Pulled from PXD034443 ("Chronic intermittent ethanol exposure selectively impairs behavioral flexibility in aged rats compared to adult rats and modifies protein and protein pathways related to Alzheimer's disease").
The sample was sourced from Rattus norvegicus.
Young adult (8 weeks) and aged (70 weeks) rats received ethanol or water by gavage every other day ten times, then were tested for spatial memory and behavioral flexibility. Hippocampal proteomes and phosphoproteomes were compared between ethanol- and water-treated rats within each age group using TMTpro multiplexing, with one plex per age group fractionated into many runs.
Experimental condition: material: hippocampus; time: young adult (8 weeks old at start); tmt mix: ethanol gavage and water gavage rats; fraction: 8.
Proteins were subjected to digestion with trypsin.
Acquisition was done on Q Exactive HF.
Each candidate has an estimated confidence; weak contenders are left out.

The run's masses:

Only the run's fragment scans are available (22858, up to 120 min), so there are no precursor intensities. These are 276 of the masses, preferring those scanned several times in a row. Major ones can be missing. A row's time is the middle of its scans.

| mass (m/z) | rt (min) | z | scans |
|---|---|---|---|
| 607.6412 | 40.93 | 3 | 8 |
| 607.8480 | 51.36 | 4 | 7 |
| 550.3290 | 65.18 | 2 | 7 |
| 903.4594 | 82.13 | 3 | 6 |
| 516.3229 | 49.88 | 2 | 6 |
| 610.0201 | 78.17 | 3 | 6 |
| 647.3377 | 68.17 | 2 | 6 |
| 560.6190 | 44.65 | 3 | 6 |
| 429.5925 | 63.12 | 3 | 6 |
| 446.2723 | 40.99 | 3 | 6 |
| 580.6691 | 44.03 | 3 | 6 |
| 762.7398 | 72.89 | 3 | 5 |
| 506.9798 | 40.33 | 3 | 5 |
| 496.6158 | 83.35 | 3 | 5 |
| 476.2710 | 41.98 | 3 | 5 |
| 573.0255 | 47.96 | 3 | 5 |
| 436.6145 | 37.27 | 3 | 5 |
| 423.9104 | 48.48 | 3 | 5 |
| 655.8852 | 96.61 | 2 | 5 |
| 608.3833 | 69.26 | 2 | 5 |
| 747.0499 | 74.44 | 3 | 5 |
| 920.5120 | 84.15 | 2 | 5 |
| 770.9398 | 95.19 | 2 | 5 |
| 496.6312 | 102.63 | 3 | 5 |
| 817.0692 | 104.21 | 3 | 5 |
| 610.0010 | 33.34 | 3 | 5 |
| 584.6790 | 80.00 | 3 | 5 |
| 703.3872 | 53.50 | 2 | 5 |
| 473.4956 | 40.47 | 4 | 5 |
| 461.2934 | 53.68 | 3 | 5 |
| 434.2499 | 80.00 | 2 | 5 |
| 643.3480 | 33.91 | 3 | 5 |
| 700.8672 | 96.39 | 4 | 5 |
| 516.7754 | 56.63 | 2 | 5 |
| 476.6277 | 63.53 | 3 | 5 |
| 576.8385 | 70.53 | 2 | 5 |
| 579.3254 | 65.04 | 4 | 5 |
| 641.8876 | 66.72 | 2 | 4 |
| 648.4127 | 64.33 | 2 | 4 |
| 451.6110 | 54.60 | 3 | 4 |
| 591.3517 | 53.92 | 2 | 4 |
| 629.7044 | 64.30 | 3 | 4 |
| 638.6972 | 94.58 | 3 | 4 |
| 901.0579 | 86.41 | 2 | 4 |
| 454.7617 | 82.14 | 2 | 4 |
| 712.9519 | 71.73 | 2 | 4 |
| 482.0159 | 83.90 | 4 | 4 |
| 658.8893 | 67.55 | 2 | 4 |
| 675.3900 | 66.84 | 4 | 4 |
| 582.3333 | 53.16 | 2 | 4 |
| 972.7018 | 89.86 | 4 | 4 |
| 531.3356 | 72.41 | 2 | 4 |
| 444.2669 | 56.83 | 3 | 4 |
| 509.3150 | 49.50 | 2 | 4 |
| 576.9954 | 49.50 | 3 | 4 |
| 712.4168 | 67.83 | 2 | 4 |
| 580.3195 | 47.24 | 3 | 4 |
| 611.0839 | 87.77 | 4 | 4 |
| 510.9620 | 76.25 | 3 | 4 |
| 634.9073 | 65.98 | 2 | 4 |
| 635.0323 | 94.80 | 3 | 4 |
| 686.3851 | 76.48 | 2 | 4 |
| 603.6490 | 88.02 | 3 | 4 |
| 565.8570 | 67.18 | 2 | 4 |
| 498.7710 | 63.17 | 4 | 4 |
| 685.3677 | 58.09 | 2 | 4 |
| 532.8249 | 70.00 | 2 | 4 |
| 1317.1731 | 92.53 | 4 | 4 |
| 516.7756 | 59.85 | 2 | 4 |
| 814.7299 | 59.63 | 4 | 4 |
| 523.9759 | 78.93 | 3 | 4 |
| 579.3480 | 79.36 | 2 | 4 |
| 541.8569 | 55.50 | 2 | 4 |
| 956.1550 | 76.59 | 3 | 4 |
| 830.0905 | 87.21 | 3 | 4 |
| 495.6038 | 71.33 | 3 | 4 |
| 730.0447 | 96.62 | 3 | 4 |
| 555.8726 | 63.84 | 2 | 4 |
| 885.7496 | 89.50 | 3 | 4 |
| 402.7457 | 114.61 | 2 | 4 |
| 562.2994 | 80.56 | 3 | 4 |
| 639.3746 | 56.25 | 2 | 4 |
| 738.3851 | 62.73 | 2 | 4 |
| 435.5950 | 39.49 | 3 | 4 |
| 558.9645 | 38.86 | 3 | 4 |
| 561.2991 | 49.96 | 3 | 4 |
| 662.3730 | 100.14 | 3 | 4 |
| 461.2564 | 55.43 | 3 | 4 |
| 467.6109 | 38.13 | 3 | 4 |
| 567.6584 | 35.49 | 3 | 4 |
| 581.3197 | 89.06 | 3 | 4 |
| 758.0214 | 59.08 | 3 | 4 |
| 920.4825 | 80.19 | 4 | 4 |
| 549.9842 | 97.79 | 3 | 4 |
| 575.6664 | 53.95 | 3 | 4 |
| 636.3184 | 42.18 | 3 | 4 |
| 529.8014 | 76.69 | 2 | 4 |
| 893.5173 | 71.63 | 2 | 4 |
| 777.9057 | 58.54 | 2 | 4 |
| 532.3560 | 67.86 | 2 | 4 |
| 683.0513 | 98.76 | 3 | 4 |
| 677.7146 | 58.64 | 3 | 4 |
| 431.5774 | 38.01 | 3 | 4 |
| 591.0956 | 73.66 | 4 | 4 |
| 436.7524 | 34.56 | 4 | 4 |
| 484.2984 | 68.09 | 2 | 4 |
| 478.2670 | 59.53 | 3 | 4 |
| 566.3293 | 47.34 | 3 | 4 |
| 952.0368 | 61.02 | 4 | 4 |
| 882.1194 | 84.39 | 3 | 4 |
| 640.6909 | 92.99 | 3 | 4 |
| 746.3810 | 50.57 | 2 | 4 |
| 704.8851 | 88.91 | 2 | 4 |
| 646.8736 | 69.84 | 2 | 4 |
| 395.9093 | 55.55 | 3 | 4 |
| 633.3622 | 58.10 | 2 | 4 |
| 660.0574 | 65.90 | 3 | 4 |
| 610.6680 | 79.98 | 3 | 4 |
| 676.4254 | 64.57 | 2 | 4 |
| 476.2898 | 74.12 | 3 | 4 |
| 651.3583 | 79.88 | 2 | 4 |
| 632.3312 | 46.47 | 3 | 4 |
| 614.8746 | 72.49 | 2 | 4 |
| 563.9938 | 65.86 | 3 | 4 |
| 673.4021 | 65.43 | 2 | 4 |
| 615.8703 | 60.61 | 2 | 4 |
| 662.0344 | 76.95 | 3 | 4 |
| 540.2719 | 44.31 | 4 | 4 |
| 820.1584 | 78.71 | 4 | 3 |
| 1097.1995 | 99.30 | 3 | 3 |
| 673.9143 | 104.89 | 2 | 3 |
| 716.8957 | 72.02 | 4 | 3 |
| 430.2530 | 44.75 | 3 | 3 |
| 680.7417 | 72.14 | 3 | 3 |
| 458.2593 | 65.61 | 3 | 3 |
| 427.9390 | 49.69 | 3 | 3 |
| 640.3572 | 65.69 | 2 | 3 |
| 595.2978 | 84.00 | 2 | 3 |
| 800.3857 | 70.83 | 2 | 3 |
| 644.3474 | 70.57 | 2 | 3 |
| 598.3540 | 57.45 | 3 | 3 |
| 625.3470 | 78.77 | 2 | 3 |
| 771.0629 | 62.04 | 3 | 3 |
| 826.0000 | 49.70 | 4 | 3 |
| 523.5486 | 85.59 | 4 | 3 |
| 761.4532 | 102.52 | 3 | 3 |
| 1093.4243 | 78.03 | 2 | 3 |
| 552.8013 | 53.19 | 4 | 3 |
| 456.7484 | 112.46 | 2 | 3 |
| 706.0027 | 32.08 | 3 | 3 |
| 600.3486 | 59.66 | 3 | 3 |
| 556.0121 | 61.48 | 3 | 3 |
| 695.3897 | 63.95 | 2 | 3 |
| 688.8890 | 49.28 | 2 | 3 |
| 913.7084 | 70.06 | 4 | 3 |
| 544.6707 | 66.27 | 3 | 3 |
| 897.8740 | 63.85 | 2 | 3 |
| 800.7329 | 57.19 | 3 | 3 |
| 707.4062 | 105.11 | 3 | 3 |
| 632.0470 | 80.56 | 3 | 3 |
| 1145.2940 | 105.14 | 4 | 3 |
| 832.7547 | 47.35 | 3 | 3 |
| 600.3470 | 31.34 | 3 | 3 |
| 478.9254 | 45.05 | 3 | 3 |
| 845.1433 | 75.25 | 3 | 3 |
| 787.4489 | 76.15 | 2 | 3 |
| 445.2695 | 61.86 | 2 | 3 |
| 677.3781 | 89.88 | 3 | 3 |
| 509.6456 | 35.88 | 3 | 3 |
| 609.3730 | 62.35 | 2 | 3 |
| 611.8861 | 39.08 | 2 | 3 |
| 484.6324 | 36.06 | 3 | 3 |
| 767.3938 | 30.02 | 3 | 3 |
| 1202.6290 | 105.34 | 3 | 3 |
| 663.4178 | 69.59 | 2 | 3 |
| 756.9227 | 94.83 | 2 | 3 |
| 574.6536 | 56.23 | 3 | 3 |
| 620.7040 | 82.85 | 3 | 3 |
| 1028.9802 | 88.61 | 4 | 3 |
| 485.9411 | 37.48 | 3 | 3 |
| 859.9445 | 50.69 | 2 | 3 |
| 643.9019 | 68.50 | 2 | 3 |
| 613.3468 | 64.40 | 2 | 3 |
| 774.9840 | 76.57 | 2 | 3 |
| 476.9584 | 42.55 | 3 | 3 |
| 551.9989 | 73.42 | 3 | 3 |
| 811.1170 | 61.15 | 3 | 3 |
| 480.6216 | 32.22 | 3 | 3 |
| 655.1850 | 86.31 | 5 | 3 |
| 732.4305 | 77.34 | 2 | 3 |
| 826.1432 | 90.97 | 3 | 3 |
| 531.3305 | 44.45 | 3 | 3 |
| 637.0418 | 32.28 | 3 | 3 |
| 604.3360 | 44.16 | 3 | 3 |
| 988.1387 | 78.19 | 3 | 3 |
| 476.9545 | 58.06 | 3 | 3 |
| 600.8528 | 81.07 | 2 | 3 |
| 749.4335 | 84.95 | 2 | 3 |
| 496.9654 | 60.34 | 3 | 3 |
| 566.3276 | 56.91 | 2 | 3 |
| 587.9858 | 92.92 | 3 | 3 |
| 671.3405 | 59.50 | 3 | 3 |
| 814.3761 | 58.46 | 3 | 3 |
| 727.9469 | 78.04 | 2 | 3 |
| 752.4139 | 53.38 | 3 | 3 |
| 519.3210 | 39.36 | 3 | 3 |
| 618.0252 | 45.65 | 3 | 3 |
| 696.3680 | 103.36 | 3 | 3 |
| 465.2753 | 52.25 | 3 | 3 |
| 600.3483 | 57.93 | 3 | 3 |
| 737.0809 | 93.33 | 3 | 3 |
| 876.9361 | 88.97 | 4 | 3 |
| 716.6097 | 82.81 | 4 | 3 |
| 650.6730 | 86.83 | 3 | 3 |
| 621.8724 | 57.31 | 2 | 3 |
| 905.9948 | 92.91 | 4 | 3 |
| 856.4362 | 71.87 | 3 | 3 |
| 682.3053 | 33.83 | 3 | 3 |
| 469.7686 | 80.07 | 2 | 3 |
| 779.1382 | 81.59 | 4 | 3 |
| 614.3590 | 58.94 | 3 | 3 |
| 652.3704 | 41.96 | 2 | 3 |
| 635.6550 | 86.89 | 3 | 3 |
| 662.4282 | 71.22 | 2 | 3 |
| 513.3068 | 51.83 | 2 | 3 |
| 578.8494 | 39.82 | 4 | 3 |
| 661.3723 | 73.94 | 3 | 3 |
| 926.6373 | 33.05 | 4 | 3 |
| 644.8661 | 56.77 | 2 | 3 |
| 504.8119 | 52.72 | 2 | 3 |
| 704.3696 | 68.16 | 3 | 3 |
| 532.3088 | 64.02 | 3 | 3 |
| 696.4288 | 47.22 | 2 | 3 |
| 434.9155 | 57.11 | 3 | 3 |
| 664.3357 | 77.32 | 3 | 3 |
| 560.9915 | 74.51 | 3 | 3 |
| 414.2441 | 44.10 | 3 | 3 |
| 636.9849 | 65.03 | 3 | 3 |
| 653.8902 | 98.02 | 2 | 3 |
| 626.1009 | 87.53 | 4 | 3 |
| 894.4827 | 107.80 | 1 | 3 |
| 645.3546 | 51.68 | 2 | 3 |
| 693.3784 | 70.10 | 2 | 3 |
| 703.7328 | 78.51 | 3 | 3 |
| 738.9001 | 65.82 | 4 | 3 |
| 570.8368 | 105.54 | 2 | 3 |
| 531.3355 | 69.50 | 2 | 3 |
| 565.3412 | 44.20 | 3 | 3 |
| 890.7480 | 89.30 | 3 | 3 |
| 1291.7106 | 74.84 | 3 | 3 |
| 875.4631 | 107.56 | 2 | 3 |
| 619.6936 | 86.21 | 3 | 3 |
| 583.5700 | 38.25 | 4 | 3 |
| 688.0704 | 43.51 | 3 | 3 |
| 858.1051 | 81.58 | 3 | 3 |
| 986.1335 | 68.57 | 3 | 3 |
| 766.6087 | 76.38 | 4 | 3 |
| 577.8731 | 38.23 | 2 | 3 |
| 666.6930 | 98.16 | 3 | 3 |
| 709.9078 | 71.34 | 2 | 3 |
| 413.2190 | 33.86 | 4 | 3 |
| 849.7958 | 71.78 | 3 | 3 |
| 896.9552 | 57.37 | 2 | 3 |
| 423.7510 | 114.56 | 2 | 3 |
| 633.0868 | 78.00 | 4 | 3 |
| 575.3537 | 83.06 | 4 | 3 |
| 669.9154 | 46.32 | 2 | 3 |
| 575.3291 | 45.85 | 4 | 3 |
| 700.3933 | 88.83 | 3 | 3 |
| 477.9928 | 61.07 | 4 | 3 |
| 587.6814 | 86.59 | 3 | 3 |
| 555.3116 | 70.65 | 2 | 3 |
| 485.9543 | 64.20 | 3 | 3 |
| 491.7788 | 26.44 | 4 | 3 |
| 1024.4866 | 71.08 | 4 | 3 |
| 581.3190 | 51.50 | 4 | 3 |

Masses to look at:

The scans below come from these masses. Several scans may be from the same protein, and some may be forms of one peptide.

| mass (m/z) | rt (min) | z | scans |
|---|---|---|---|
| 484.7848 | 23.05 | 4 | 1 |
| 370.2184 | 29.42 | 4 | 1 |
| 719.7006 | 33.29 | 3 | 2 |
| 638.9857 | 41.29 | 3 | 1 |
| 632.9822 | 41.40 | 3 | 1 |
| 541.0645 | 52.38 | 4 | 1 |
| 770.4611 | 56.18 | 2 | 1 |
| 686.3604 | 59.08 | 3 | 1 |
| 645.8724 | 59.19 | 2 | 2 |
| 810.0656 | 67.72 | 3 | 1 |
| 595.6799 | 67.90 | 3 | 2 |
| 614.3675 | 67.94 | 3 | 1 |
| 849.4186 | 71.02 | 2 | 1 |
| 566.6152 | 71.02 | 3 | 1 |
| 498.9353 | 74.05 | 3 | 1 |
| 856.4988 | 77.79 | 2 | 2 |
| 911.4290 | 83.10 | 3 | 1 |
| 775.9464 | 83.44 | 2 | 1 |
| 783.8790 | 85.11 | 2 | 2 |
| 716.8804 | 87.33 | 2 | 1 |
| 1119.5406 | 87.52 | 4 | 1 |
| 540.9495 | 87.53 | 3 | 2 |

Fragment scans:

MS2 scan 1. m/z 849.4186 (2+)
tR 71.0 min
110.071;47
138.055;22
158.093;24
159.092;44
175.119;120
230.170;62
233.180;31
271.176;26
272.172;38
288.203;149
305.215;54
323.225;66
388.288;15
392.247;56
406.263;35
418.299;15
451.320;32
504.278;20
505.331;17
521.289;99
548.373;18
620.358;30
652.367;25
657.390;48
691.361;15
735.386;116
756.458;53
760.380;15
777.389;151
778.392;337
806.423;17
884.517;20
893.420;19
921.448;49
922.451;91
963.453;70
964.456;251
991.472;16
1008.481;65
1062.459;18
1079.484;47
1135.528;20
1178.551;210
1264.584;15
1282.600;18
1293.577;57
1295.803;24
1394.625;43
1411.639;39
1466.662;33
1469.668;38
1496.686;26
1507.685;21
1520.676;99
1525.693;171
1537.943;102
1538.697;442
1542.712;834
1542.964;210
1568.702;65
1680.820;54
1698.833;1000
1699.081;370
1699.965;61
Ion assignments: 777.389 (y6), 288.203 (y2), 175.119 (y1), 735.386 (b4), 521.289 (b2), 963.453 (y8), 1008.481 (b7), 305.215 (cleaved tag), 921.448 (b6), 159.092 (imm W), 406.263 (b1), 620.358 (b3), 271.176 (y2-NH3), 158.093 (y1-NH3), 504.278 (y4), 806.423 (b5)
Candidates:
  (tmtpro)-TDVDADSWSEIR	confident
From: Ankyrin 2 (Ank2, A0A0G2KAS9)

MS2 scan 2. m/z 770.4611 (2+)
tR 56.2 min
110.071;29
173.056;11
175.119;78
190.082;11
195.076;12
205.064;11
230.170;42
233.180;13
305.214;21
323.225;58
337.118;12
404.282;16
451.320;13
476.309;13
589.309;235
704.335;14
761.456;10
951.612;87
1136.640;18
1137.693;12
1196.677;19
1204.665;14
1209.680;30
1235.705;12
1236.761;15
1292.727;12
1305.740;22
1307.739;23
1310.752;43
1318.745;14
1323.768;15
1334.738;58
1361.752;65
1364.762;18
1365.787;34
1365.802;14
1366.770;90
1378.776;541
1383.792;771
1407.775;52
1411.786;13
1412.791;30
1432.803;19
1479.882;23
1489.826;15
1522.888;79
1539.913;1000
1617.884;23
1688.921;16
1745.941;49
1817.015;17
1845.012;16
Ion assignments: 1539.913 (prec), 589.309 (y4), 951.612 (b3), 175.119 (y1), 305.214 (cleaved tag), 1136.640 (y6), 404.282 (b1), 1236.761 (b5), 704.335 (y5), 1365.802 (b6), 1137.693 (b4), 761.456 (prec-H2O(2+))
Candidates:
  (tmtpro)-VK(tmtpro)DWVER	fairly confident
From: Acetyl-CoA carboxylase 1 (Acaca, P11497)

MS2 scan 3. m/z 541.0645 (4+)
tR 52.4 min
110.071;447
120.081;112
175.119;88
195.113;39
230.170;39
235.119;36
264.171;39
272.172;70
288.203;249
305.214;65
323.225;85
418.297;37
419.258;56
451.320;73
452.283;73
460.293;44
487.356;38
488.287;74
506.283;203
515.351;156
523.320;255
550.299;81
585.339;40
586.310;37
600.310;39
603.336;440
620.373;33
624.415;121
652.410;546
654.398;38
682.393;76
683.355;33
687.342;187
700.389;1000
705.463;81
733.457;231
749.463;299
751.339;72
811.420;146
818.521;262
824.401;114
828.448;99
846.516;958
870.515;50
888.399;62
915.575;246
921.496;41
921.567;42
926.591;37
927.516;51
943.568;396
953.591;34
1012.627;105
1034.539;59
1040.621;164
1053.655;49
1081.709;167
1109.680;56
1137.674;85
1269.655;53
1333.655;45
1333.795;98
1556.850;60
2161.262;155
Ion assignments: 700.389 (y6), 846.516 (b5), 652.410 (b3), 110.071 (imm H), 603.336 (y5), 943.568 (b6), 749.463 (b4), 818.521 (a5), 915.575 (a6), 506.283 (y4), 1040.621 (b7), 515.351 (b2), 811.420 (y7-NH3), 624.415 (a3), 1012.627 (a7), 828.448 (y7), 1333.795 (b10), 175.119 (y1), 1137.674 (b8), 488.287 (int. PPPPV), 272.172 (y2), 305.214 (cleaved tag), 1109.680 (a8), 927.516 (y8), 585.339 (int. PPPPPV), 195.113 (int. PP), 487.356 (a2), 586.310 (y5-NH3), 235.119 (int. HP)
Candidates:
  (tmtpro)-PLHPPPPPPVQPPPHPR	confident
From: Apoptotic chromatin condensation inducer in the nucleus (Acin1, E9PST5)

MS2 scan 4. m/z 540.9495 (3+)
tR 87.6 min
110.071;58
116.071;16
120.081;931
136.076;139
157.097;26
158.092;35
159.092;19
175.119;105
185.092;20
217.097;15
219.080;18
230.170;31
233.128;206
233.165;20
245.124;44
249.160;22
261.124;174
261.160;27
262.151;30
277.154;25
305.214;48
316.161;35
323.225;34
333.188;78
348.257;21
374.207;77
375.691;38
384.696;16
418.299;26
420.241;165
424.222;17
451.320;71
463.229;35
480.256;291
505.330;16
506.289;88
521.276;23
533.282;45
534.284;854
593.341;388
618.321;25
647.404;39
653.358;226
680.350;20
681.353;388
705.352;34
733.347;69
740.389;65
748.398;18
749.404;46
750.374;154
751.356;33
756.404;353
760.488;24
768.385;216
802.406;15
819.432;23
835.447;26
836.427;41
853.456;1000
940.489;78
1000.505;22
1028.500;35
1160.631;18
Ion assignments: 853.456 (y7), 120.081 (imm F), 534.284 (b2), 681.353 (b3), 593.341 (y5), 756.404 (y6), 480.256 (y4), 653.358 (a3), 768.385 (b4), 233.128 (int. PY-CO), 261.124 (int. PY), 420.241 (b1), 750.374 (b4-H2O), 136.076 (imm Y), 175.119 (y1), 506.289 (a2), 333.188 (y3), 940.489 (y8), 374.207 (int. PYL), 740.389 (a4), 305.214 (cleaved tag), 245.124 (y2-NH3), 836.427 (y7-NH3), 1028.500 (b6), 158.092 (y1-NH3), 316.161 (y3-NH3), 463.229 (y4-NH3), 751.356 (b4-NH3), 262.151 (y2), 261.160 (int. LF), 157.097 (int. SP-CO), 835.447 (y7-H2O), 277.154 (int. YL), 521.276 (int. PYLF), 1000.505 (a6), 249.160 (int. YL-CO), 233.165 (int. LF-CO), 185.092 (int. SP), 424.222 (int. YLF)
Candidates:
  (tmtpro)-DNFSPYLFASR	confident
From: Phospholipid phosphatase related 2 (Plppr2, F1LR33)

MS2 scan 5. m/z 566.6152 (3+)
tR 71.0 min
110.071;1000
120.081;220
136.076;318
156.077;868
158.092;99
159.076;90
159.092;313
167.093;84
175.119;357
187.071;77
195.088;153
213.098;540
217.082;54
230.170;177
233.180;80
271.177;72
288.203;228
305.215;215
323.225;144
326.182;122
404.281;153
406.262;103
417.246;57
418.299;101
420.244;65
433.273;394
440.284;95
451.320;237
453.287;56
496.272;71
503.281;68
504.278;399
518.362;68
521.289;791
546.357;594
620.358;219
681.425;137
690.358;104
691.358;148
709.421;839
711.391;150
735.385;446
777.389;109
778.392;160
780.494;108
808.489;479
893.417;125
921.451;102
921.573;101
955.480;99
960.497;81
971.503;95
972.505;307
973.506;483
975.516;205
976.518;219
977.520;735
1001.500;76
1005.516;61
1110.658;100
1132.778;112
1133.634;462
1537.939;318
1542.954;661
Same neutral mass as scan 1, at another charge and at about the same time. The peaks in common include scan 1's b2, b3, b4, b6, y1, y2, y4 and y6.
Ion assignments: 521.289 (b2), 735.385 (b4), 504.278 (y4), 175.119 (y1), 159.092 (imm W), 288.203 (y2), 620.358 (b3), 305.215 (cleaved tag), 777.389 (y6), 690.358 (y5), 406.262 (b1), 921.451 (b6), 158.092 (y1-NH3), 271.177 (y2-NH3), 503.281 (b2-H2O), 417.246 (y3)
Candidates:
  (tmtpro)-TDVDADSWSEIR	confident
From: Ankyrin 2 (Ank2, A0A0G2KAS9)

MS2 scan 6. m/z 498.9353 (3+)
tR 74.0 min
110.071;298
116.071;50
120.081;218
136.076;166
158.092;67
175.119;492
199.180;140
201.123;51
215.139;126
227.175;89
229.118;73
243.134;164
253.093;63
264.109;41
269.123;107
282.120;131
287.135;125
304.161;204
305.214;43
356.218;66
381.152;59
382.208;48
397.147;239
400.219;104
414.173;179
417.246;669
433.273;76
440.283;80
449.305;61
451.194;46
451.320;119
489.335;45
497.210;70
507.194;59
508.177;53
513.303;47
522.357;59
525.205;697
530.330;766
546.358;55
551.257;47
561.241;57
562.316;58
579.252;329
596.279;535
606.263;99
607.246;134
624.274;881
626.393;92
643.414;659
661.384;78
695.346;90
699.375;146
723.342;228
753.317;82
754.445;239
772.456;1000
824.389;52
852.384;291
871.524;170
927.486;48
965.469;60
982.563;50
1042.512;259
Ion assignments: 530.330 (b2), 417.246 (y3), 643.414 (b3), 175.119 (y1), 852.384 (y7), 304.161 (y2), 287.135 (y2-NH3), 400.219 (y3-NH3), 433.273 (b1), 158.092 (y1-NH3), 965.469 (y8), 513.303 (b2-NH3), 305.214 (cleaved tag)
Candidates:
  (tmtpro)-QPLSSNM(ox)IER	confident
From: DNA polymerase epsilon subunit (Pole2, D4ABZ5)

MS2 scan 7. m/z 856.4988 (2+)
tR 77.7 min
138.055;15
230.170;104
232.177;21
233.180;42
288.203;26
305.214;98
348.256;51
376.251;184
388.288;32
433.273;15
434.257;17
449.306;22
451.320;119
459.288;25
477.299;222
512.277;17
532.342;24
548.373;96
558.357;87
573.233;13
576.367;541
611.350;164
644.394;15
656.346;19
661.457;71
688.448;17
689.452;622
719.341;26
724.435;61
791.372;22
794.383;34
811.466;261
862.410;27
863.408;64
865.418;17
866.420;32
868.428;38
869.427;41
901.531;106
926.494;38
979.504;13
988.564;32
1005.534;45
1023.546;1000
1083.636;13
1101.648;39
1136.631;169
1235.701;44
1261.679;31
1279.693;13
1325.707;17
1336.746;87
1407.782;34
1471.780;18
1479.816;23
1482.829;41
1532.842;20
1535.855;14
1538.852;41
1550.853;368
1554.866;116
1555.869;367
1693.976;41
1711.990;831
Ion assignments: 1023.546 (y6), 1711.990 (prec), 689.452 (b4), 576.367 (b3), 811.466 (y4), 477.299 (b2), 376.251 (b1), 1136.631 (y7), 611.350 (y2), 451.320 (y1), 901.531 (b6), 305.214 (cleaved tag), 548.373 (a3), 558.357 (b3-H2O), 1336.746 (y9), 661.457 (a4), 724.435 (y3), 348.256 (a1), 1005.534 (y6-H2O), 1235.701 (y8), 1101.648 (b8), 926.494 (y5), 988.564 (b7), 1261.679 (b9), 459.288 (b2-H2O), 449.306 (a2), 512.277 (y6(2+)), 573.233 (int. PDSLC(cam)), 1083.636 (b8-H2O)
Candidates:
  (tmtpro)-ATVIPDSLC(cam)K(tmtpro)	confident
From: Ankyrin 2 (Ank2, A0A0G2KAS9)

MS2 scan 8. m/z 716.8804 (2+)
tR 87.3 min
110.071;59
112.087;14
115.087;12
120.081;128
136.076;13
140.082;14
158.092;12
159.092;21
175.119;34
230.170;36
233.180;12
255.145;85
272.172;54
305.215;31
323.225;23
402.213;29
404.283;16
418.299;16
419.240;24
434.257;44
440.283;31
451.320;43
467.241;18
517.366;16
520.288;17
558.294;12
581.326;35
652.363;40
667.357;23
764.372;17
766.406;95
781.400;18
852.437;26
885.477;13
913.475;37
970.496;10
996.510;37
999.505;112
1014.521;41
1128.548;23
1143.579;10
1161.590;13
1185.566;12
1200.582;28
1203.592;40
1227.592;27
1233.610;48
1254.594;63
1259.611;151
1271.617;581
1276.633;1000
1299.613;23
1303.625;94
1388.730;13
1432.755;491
Ion assignments: 1432.755 (prec), 120.081 (imm F), 999.505 (y8), 766.406 (b4), 255.145 (y2-NH3), 272.172 (y2), 434.257 (b1), 1014.521 (b6), 652.363 (b3), 996.510 (b6-H2O), 913.475 (b5), 581.326 (b2), 175.119 (y1), 305.215 (cleaved tag), 402.213 (y3-NH3), 852.437 (y7), 419.240 (y3), 667.357 (y5), 781.400 (y6), 520.288 (y4), 764.372 (y6-NH3), 112.087 (imm R-NH3), 1161.590 (b7), 885.477 (a5), 158.092 (y1-NH3), 1143.579 (b7-H2O)
Candidates:
  (tmtpro)-EFANFTFPR	confident
From: Sorting nexin-27 (Snx27, Q8K4V4)

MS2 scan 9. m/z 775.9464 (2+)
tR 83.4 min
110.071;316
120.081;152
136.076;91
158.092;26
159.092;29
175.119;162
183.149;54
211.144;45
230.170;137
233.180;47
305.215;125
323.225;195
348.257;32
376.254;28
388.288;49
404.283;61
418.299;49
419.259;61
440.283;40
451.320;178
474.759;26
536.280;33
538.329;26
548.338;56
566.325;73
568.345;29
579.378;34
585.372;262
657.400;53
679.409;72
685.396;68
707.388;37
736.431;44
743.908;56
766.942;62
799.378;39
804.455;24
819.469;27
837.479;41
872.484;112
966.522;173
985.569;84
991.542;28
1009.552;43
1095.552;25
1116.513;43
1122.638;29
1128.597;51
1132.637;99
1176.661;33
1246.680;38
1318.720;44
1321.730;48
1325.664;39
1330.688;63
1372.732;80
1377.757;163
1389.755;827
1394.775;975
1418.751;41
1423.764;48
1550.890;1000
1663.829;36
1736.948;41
Ion assignments: 1550.890 (prec), 585.372 (y5), 966.522 (b6), 175.119 (y1), 120.081 (imm F), 305.215 (cleaved tag), 872.484 (y8), 1132.637 (y10), 985.569 (y9), 566.325 (b2), 679.409 (b3), 766.942 (prec-H2O(2+)), 419.259 (b1), 736.431 (b4), 837.479 (b5), 1176.661 (b8), 568.345 (y5-NH3), 819.469 (b5-H2O), 158.092 (y1-NH3), 538.329 (a2)
Candidates:
  (tmtpro)-NFLGTEPIISR	confident
From: Semaphorin-4F (Sema4f, Q9Z143)

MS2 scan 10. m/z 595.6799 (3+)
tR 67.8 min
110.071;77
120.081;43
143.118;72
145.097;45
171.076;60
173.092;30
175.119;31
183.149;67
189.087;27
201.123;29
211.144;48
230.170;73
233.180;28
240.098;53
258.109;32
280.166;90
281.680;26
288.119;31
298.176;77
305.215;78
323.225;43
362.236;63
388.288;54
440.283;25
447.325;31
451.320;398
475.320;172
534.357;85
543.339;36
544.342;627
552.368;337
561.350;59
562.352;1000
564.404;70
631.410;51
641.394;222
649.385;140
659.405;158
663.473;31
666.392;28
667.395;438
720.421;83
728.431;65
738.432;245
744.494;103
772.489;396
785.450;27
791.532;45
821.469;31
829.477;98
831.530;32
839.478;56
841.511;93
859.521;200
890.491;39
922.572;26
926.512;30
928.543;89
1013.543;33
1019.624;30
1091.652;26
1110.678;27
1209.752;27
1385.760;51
Ion assignments: 562.352 (b3), 544.342 (b3-H2O), 667.395 (y3), 451.320 (y1), 772.489 (b5), 552.368 (y2), 738.432 (y4), 641.394 (b4-H2O), 859.521 (b6), 475.320 (b2), 659.405 (b4), 649.385 (y3-H2O), 744.494 (a5), 841.511 (b6-H2O), 280.166 (int. LSP-H2O), 928.543 (b7-H2O), 534.357 (a3), 720.421 (y4-H2O), 305.215 (cleaved tag), 298.176 (int. LSP), 183.149 (int. PL-CO), 362.236 (b1), 171.076 (int. ST-H2O), 839.478 (y5), 631.410 (a4), 211.144 (int. PL), 145.097 (int. TA-CO), 1013.543 (y7), 831.530 (a6), 447.325 (a2), 821.469 (y5-H2O), 288.119 (int. TAD), 926.512 (y6), 173.092 (int. TA), 201.123 (int. LS), 189.087 (int. ST)
Candidates:
  (tmtpro)-GLSPLSSTADTK(tmtpro)	confident
From: Apoptotic chromatin condensation inducer in the nucleus (Acin1, E9PST5)

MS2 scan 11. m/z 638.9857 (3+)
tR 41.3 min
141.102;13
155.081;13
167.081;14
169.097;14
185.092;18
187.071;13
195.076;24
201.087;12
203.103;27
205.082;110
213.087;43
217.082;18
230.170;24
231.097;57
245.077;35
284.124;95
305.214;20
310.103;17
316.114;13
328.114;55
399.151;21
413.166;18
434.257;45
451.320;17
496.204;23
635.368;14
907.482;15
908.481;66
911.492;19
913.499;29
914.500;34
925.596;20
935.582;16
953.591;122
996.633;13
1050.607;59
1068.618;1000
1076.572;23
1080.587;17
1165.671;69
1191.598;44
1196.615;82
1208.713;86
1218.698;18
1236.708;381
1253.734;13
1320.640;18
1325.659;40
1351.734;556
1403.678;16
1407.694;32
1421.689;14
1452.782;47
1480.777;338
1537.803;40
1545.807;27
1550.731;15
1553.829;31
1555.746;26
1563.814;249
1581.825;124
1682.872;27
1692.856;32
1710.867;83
Ion assignments: 1068.618 (b4), 1351.734 (b7), 1236.708 (b6), 1480.777 (b8), 1563.814 (b9-H2O), 1581.825 (b9), 953.591 (b3), 205.082 (y2), 284.124 (int. DPA), 1208.713 (a6), 1710.867 (b10), 1165.671 (b5), 1050.607 (b4-H2O), 231.097 (int. ET), 1452.782 (a8), 434.257 (b1), 213.087 (int. DP), 245.077 (int. DE), 1692.856 (b10-H2O), 1553.829 (a9), 1682.872 (a10), 203.103 (int. ET-CO), 399.151 (int. DPAD), 305.214 (cleaved tag), 925.596 (a3), 413.166 (int. PADE), 217.082 (int. DE-CO), 185.092 (int. DP-CO), 1218.698 (b6-H2O), 935.582 (b3-H2O), 635.368 (int. SK(tmtpro)D), 169.097 (int. PA), 187.071 (y2-H2O), 316.114 (y3-H2O), 141.102 (int. PA-CO), 201.087 (int. EA)
Candidates:
  (tmtpro)-ESK(tmtpro)DPADETEAD	confident
From: Stathmin (Stmn1, P13668)

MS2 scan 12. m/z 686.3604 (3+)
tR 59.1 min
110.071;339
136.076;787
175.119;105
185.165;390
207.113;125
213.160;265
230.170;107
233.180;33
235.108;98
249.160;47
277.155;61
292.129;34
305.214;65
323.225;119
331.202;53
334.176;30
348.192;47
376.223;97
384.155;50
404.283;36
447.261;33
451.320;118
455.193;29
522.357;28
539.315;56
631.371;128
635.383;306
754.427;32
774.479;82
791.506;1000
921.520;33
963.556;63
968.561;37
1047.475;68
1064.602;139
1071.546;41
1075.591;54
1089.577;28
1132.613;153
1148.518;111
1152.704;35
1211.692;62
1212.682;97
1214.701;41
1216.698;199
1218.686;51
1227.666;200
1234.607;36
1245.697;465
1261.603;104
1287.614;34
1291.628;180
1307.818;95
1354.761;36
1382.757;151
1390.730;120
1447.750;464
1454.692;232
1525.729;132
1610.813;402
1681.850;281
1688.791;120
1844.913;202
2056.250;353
Ion assignments: 791.506 (y4), 136.076 (imm Y), 1447.750 (y10), 1610.813 (y11), 185.165 (a2), 1681.850 (y12), 213.160 (b2), 1844.913 (y13), 1227.666 (y8), 1064.602 (y7), 207.113 (int. YA-CO), 1390.730 (y9), 175.119 (y1), 235.108 (int. YA), 376.223 (b3), 774.479 (y4-NH3), 305.214 (cleaved tag), 963.556 (y6), 277.155 (int. LY), 384.155 (int. YGY), 249.160 (int. LY-CO), 348.192 (int. LYA), 292.129 (int. AYG), 447.261 (b4), 455.193 (int. YAYG)
Candidates:
  VLYAYGYYTGDPSK(tmtpro)R	confident
From: Microsomal glutathione S-transferase 3 (Mgst3, D4ADS4)

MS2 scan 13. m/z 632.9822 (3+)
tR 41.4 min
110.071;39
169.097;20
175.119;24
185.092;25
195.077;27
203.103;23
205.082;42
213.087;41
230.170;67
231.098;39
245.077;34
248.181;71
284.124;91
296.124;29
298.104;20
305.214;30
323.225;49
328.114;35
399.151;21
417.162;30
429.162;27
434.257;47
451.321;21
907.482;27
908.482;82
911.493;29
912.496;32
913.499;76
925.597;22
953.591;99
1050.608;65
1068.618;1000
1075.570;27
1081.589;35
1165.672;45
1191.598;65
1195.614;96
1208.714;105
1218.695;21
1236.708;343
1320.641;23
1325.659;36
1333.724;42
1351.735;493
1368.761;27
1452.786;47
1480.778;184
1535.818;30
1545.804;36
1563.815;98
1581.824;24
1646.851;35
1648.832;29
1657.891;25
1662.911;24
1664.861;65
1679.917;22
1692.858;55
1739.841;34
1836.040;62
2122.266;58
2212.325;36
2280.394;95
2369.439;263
Compared with scan 11, this peptide measures about 18.01 Da lighter. Recurring here: scan 11's b3, b4, b5, b6, b7, b8, b9 and y2. Moved by the same mass: that scan's b10 to 1692.858.
Ion assignments: 1068.618 (b4), 1351.735 (b7), 1236.708 (b6), 1480.778 (b8), 1208.714 (a6), 953.591 (b3), 1563.815 (b9-H2O), 284.124 (int. DPA), 1664.861 (a10), 1050.608 (b4-H2O), 1692.858 (b10), 1452.786 (a8), 434.257 (b1), 1165.672 (b5), 205.082 (y2), 1333.724 (b7-H2O), 213.087 (int. DP), 231.098 (int. ET), 245.077 (int. DE), 305.214 (cleaved tag), 417.162 (y4), 185.092 (int. DP-CO), 1581.824 (b9), 203.103 (int. ET-CO), 925.597 (a3), 1218.695 (b6-H2O), 399.151 (y4-H2O), 169.097 (int. PA), 298.104 (y3-H2O)
Candidates:
  (tmtpro)-ESK(tmtpro)DPADETE(-h2o)AD	leaning
  (tmtpro)-ESK(tmtpro)DPADET(-h2o)EAD	doubtful
  (tmtpro)-ESK(tmtpro)DPADETEAD(-h2o)	doubtful
The fragments leave the site open.
From: Stathmin (Stmn1, P13668)

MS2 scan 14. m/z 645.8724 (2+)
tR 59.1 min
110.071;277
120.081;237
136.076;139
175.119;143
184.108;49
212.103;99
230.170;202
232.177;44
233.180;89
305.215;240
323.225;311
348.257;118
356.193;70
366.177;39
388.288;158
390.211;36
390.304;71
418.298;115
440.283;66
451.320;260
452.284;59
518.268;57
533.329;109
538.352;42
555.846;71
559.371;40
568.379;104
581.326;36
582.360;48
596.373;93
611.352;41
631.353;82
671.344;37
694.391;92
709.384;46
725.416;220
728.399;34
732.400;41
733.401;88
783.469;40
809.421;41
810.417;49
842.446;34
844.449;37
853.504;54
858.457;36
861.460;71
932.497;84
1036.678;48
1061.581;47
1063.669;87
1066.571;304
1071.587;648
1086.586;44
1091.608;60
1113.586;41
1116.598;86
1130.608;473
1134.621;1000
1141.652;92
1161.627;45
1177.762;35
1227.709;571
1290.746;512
Ion assignments: nothing assigned
Candidates: unassigned

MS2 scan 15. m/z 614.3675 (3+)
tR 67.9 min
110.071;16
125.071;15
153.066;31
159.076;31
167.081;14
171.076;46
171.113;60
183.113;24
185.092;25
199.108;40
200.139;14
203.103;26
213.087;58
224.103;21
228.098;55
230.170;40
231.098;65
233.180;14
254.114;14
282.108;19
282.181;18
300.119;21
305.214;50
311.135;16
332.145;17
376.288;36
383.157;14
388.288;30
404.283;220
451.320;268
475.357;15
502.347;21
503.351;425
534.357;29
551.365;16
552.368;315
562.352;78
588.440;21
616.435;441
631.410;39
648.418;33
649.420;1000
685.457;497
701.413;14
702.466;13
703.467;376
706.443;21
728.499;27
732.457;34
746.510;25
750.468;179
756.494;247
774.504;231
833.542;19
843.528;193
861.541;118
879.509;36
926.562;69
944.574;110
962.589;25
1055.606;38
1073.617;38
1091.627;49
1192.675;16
Ion assignments: 649.420 (y3), 685.457 (b4-H2O), 616.435 (b3), 503.351 (b2), 703.467 (b4), 552.368 (y2), 451.320 (y1), 756.494 (b5-H2O), 774.504 (b5), 404.283 (b1), 843.528 (b6-H2O), 750.468 (y4), 861.541 (b6), 944.574 (b7-H2O), 231.098 (int. TE), 171.113 (int. TP-CO), 213.087 (int. TE-H2O), 305.214 (cleaved tag), 1091.627 (b8), 199.108 (int. TP), 631.410 (y3-H2O), 1073.617 (b8-H2O), 376.288 (a1), 879.509 (y5), 732.457 (y4-H2O), 159.076 (int. SA), 534.357 (y2-H2O), 203.103 (int. TE-CO), 746.510 (a5), 962.589 (b7), 588.440 (a3), 833.542 (a6), 332.145 (int. TET), 1192.675 (b9), 475.357 (a2)
Candidates:
  (tmtpro)-VVISASTETPTK(tmtpro)	confident
From: Ankyrin 2 (Ank2, A0A0G2KAS9)

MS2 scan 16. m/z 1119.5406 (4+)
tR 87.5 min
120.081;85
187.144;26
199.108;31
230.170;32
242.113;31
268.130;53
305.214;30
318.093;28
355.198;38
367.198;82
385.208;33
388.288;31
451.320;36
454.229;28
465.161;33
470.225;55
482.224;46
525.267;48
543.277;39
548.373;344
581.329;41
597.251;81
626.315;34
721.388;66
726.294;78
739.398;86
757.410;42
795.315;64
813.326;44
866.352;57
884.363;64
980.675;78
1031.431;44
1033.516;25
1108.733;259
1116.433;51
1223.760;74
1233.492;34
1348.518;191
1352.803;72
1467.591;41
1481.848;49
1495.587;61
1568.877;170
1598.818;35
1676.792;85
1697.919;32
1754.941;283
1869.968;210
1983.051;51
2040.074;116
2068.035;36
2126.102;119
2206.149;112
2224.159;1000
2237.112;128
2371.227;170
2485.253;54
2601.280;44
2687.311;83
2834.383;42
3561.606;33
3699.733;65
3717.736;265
Ion assignments: 2224.159 (y16), 548.373 (y2), 1754.941 (y11), 1108.733 (y5), 1869.968 (y12), 2371.227 (y17), 1568.877 (y9), 2040.074 (y14), 2206.149 (y16-H2O), 739.398 (b8-H2O), 120.081 (imm F), 597.251 (int. PPSAED), 980.675 (y3), 1223.760 (y6), 1352.803 (y7), 470.225 (int. PSGLD), 1983.051 (y13), 1481.848 (y8), 482.224 (int. PPSAE), 2601.280 (y19), 757.410 (b8), 581.329 (b6-H2O), 543.277 (int. PTSVSA), 355.198 (int. VSAP), 451.320 (y1), 385.208 (int. PTSV), 465.161 (int. FSDD), 1697.919 (y10), 199.108 (int. PT), 242.113 (int. PSG), 305.214 (cleaved tag), 318.093 (int. SDD), 187.144 (a2)
Candidates:
  TLPTSVSAPPSAEDESAFSDDFPSGLDGESEEDGAK(tmtpro)PK(tmtpro)	fairly confident
From: Ankyrin 2 (Ank2, A0A0G2KAS9)

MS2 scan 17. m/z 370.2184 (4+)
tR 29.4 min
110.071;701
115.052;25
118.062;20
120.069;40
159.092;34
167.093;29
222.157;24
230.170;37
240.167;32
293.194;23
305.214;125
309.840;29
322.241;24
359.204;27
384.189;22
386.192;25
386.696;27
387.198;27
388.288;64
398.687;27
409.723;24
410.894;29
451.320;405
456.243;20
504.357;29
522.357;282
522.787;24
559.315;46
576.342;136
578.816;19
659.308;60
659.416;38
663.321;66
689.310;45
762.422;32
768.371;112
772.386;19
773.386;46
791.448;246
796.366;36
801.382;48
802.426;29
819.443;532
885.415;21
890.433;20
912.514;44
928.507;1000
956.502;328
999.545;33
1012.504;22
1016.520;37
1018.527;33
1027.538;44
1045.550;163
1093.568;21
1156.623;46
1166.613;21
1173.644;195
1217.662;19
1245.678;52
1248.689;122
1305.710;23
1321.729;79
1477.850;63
Ion assignments: 928.507 (a5), 110.071 (imm H), 819.443 (b4), 451.320 (y1), 956.502 (b5), 522.357 (y2), 791.448 (a4), 576.342 (b2), 305.214 (cleaved tag), 1477.850 (prec), 559.315 (b2-NH3), 1027.538 (b6), 659.416 (y3), 159.092 (imm W), 999.545 (a6), 762.422 (b3)
Candidates:
  (tmtpro)-RDWGHAK(tmtpro)	confident
From: GDP-mannose 4,6 dehydratase (Gmds, F7FFK9)

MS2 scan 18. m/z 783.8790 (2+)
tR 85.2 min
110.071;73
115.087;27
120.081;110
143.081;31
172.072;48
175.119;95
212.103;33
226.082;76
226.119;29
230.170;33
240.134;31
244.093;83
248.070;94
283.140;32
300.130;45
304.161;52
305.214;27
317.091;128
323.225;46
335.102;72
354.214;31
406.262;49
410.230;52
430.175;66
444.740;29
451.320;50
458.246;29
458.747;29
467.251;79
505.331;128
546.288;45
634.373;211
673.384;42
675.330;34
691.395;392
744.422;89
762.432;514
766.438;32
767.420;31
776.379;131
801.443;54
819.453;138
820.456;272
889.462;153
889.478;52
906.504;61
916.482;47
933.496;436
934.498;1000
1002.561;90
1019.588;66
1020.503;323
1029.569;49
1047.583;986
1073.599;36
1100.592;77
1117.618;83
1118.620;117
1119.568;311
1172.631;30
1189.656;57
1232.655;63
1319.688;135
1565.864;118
Ion assignments: 1020.503 (y8), 1119.568 (y9), 889.462 (y7), 1319.688 (y11), 776.379 (y6), 317.091 (b3-H2O), 175.119 (y1), 248.070 (b2), 335.102 (b3), 430.175 (b4-H2O), 1232.655 (y10), 304.161 (y2), 546.288 (y4), 675.330 (y5)
Candidates:
  SC(cam)SIVMLTELEER	confident
From: Receptor-type tyrosine-protein phosphatase alpha (Ptpra, Q03348)

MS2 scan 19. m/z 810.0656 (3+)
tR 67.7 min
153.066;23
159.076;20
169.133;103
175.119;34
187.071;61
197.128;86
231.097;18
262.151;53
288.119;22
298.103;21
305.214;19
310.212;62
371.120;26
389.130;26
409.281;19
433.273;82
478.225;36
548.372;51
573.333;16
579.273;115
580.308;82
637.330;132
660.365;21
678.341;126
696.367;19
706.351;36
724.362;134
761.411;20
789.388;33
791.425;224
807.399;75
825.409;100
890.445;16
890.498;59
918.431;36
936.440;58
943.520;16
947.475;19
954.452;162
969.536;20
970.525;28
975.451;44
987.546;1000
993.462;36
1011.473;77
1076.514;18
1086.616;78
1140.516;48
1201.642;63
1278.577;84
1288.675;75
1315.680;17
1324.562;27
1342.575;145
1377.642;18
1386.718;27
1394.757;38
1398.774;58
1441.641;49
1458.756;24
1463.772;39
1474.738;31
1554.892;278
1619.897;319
Ion assignments: 987.546 (y9), 791.425 (y7), 954.452 (b6), 1342.575 (b10), 724.362 (b4), 637.330 (b3), 678.341 (y6), 579.273 (y5), 169.133 (int. VP-CO), 825.409 (b5), 197.128 (int. VP), 1278.577 (b10-CH4SO), 433.273 (b1), 580.308 (b2), 1086.616 (y10), 1011.473 (b7), 807.399 (b5-H2O), 1288.675 (y12), 1201.642 (y11), 310.212 (int. PVL), 187.071 (int. EG), 890.498 (y8), 936.440 (b6-H2O), 262.151 (y2), 1441.641 (b11), 1140.516 (b8), 478.225 (y4), 706.351 (b4-H2O), 993.462 (b7-H2O), 175.119 (y1), 1474.738 (y14), 970.525 (y9-NH3), 1324.562 (b10-H2O), 389.130 (int. GESD), 288.119 (int. TEG), 660.365 (b4-CH4SO), 969.536 (y9-H2O), 159.076 (int. EG-CO), 761.411 (b5-CH4SO), 696.367 (a4), 409.281 (int. VPVL), 947.475 (b7-CH4SO), 305.214 (cleaved tag), 231.097 (int. TE), 1377.642 (b11-CH4SO), 1076.514 (b8-CH4SO), 573.333 (b3-CH4SO)
Candidates:
  (tmtpro)-QM(ox)GSTEGESDVPVLVTSESR	confident
From: Ankyrin 2 (Ank2, A0A0G2KAS9)

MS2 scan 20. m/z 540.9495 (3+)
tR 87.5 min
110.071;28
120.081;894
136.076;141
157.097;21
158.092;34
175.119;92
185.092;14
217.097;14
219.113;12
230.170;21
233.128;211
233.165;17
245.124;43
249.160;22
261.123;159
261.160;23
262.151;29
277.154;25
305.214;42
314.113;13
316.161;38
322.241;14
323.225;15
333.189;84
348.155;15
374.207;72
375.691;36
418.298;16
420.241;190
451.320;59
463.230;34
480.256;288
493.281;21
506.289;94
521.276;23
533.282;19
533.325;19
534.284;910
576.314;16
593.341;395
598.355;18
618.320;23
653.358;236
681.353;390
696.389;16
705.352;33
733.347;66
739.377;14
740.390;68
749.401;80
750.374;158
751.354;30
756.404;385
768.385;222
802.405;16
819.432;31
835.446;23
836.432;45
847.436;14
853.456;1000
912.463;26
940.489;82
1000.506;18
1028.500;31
The same precursor as scan 4 and at about the same time. The peaks in common include scan 4's y1, y2, y3, y4, y5, y6, y7 and y8.
Ion assignments: 853.456 (y7), 534.284 (b2), 120.081 (imm F), 593.341 (y5), 681.353 (b3), 756.404 (y6), 480.256 (y4), 653.358 (a3), 768.385 (b4), 233.128 (int. PY-CO), 420.241 (b1), 261.123 (int. PY), 750.374 (b4-H2O), 136.076 (imm Y), 506.289 (a2), 175.119 (y1), 333.189 (y3), 940.489 (y8), 374.207 (int. PYL), 740.390 (a4), 836.432 (y7-NH3), 245.124 (y2-NH3), 305.214 (cleaved tag), 316.161 (y3-NH3), 463.230 (y4-NH3), 158.092 (y1-NH3), 1028.500 (b6), 751.354 (b4-NH3), 262.151 (y2), 277.154 (int. YL), 835.446 (y7-H2O), 261.160 (int. LF), 521.276 (int. PYLF), 249.160 (int. YL-CO), 157.097 (int. SP-CO), 1000.506 (a6), 233.165 (int. LF-CO), 576.314 (y5-NH3), 348.155 (int. SPY), 185.092 (int. SP), 739.377 (y6-NH3), 219.113 (int. FA)
Candidates:
  (tmtpro)-DNFSPYLFASR	confident
From: Phospholipid phosphatase related 2 (Plppr2, F1LR33)

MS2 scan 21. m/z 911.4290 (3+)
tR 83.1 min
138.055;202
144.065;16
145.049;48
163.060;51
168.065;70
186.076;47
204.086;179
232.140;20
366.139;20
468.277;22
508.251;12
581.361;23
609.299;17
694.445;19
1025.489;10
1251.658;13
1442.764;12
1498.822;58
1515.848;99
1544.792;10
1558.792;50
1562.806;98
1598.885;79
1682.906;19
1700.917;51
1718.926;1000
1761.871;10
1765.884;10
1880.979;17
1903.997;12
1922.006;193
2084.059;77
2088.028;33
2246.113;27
Ion assignments: 1718.926 (Y1), 138.055 (ox HexNAc fragment), 1922.006 (Y2), 204.086 (ox HexNAc), 1515.848 (Y0), 2084.059 (Y3), 168.065 (ox HexNAc-2H2O), 186.076 (ox HexNAc-H2O), 2246.113 (Y4), 581.361 (b2), 468.277 (b1), 366.139 (ox HexHexNAc), 232.140 (y2), 694.445 (b3), 609.299 (y5), 144.065 (ox HexNAc fragment), 508.251 (y4)
Candidates:
  (tmtpro)-YLIN(HexNAc2Hex5)VTFEGR	fairly confident
From: Glutamate receptor ionotropic, NMDA 2B (Grin2b, Q00960)

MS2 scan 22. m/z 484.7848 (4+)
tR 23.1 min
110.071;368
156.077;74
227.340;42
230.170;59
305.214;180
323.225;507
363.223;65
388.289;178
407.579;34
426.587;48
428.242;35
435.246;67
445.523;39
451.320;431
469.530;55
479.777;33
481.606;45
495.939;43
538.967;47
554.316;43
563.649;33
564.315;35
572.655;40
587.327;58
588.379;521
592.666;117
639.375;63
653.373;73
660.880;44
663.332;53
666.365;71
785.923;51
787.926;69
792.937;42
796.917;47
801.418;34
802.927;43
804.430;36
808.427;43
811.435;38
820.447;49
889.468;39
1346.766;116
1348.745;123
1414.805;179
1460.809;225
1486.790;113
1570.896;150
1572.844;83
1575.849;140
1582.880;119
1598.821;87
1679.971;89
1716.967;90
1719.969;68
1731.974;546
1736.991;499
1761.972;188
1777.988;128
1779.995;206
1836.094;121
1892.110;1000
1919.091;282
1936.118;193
Ion assignments: nothing assigned
Candidates: no reliable match

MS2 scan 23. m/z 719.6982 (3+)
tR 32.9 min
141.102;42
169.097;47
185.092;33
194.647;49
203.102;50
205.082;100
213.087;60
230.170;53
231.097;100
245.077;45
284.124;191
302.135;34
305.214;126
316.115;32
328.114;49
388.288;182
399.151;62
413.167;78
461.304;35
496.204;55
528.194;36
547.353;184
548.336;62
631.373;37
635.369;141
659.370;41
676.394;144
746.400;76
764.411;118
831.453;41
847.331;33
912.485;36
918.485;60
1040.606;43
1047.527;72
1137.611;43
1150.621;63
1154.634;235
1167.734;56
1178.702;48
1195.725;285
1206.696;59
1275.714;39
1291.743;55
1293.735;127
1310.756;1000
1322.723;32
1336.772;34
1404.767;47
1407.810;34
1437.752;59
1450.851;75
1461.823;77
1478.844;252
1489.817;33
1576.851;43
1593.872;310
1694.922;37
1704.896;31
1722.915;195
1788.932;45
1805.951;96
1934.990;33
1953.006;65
Compared with scan 11, this peptide measures about 242.14 Da heavier. Shared peaks include that scan's y2. Moved by the same mass: that scan's b1 to 676.394 (b3 here), b3 to 1195.725 (b5 here), b4 to 1310.756 (b6 here), b5 to 1407.810 (b7 here), b6 to 1478.844 (b8 here).
Ion assignments: 1310.756 (b6), 1593.872 (b9), 1195.725 (b5), 1478.844 (b8), 1722.915 (b10), 284.124 (int. DPA), 547.353 (b2), 676.394 (b3), 635.369 (int. SK(tmtpro)D), 1293.735 (b6-NH3), 305.214 (cleaved tag), 764.411 (int. ESK(tmtpro)D), 231.097 (int. ET), 205.082 (y2), 1805.951 (b11-H2O), 413.167 (int. PADE), 1461.823 (b8-NH3), 746.400 (b4-NH3), 1450.851 (a8), 1953.006 (b12), 399.151 (int. DPAD), 548.336 (int. K(tmtpro)D), 213.087 (int. DP), 1167.734 (a5), 203.102 (int. ET-CO), 1178.702 (b5-NH3), 169.097 (int. PA), 245.077 (int. DE), 1576.851 (b9-NH3), 141.102 (int. PA-CO), 659.370 (b3-NH3), 1694.922 (a10), 912.485 (b11(2+)), 302.135 (int. TEA), 1407.810 (b7), 1934.990 (b12-H2O), 185.092 (int. DP-CO), 847.331 (y8), 316.115 (y3-H2O), 1704.896 (b10-H2O)
Candidates:
  NK(tmtpro)ESK(tmtpro)DPADETEAD	confident
From: Stathmin (Stmn1, P13668)

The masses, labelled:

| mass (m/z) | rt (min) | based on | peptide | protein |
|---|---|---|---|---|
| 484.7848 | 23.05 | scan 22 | unlabelled | - |
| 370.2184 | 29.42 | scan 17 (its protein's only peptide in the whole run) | (tmtpro)-RDWGHAK(tmtpro) | Gmds (rests on one peptide) |
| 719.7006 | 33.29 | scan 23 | NK(tmtpro)ESK(tmtpro)DPADETEAD | Stmn1 |
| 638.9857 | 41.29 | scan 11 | (tmtpro)-ESK(tmtpro)DPADETEAD | Stmn1 |
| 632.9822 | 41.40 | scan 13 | (tmtpro)-ESK(tmtpro)DPADETE(-h2o)AD (site uncertain) | Stmn1 |
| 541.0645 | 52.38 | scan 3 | (tmtpro)-PLHPPPPPPVQPPPHPR | Acin1 |
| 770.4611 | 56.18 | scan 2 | (tmtpro)-VK(tmtpro)DWVER | Acaca |
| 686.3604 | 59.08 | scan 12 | VLYAYGYYTGDPSK(tmtpro)R | Mgst3 |
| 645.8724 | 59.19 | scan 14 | unlabelled | - |
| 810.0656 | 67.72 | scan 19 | (tmtpro)-QM(ox)GSTEGESDVPVLVTSESR | Ank2 |
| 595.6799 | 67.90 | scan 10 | (tmtpro)-GLSPLSSTADTK(tmtpro) | Acin1 |
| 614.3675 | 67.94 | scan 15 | (tmtpro)-VVISASTETPTK(tmtpro) | Ank2 |
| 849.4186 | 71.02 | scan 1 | (tmtpro)-TDVDADSWSEIR | Ank2 |
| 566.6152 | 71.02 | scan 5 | (tmtpro)-TDVDADSWSEIR | Ank2 |
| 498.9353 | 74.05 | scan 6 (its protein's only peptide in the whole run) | (tmtpro)-QPLSSNM(ox)IER | Pole2 (rests on one peptide) |
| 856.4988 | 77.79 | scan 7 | (tmtpro)-ATVIPDSLC(cam)K(tmtpro) | Ank2 |
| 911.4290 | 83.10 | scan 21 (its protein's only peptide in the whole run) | (tmtpro)-YLIN(HexNAc2Hex5)VTFEGR | Grin2b (rests on one peptide) |
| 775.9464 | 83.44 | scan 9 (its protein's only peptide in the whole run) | (tmtpro)-NFLGTEPIISR | Sema4f (rests on one peptide) |
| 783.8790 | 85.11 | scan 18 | SC(cam)SIVMLTELEER | Ptpra |
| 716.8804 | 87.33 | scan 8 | (tmtpro)-EFANFTFPR | Snx27 |
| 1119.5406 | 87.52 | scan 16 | TLPTSVSAPPSAEDESAFSDDFPSGLDGESEEDGAK(tmtpro)PK(tmtpro) | Ank2 |
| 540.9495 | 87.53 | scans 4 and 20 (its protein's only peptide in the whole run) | (tmtpro)-DNFSPYLFASR | Plppr2 (rests on one peptide) |

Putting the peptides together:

- Scans 1, 5, 7, 15, 16 and 19: 5 peptides of Ankyrin 2 (Ank2, A0A0G2KAS9). These scans cover residues 2651-2670, 3049-3060, 3215-3226, 3315-3352 and 3783-3792 of its 4013 residues.
- Scans 3 and 10: 2 peptides of Apoptotic chromatin condensation inducer in the nucleus (Acin1, E9PST5). These scans cover residues 477-488 and 1116-1132 of its 1339 residues.
- Scans 11, 13 and 23: 2 peptides of Stathmin (Stmn1, P13668). These scans cover residues 136-149 of its 149 residues.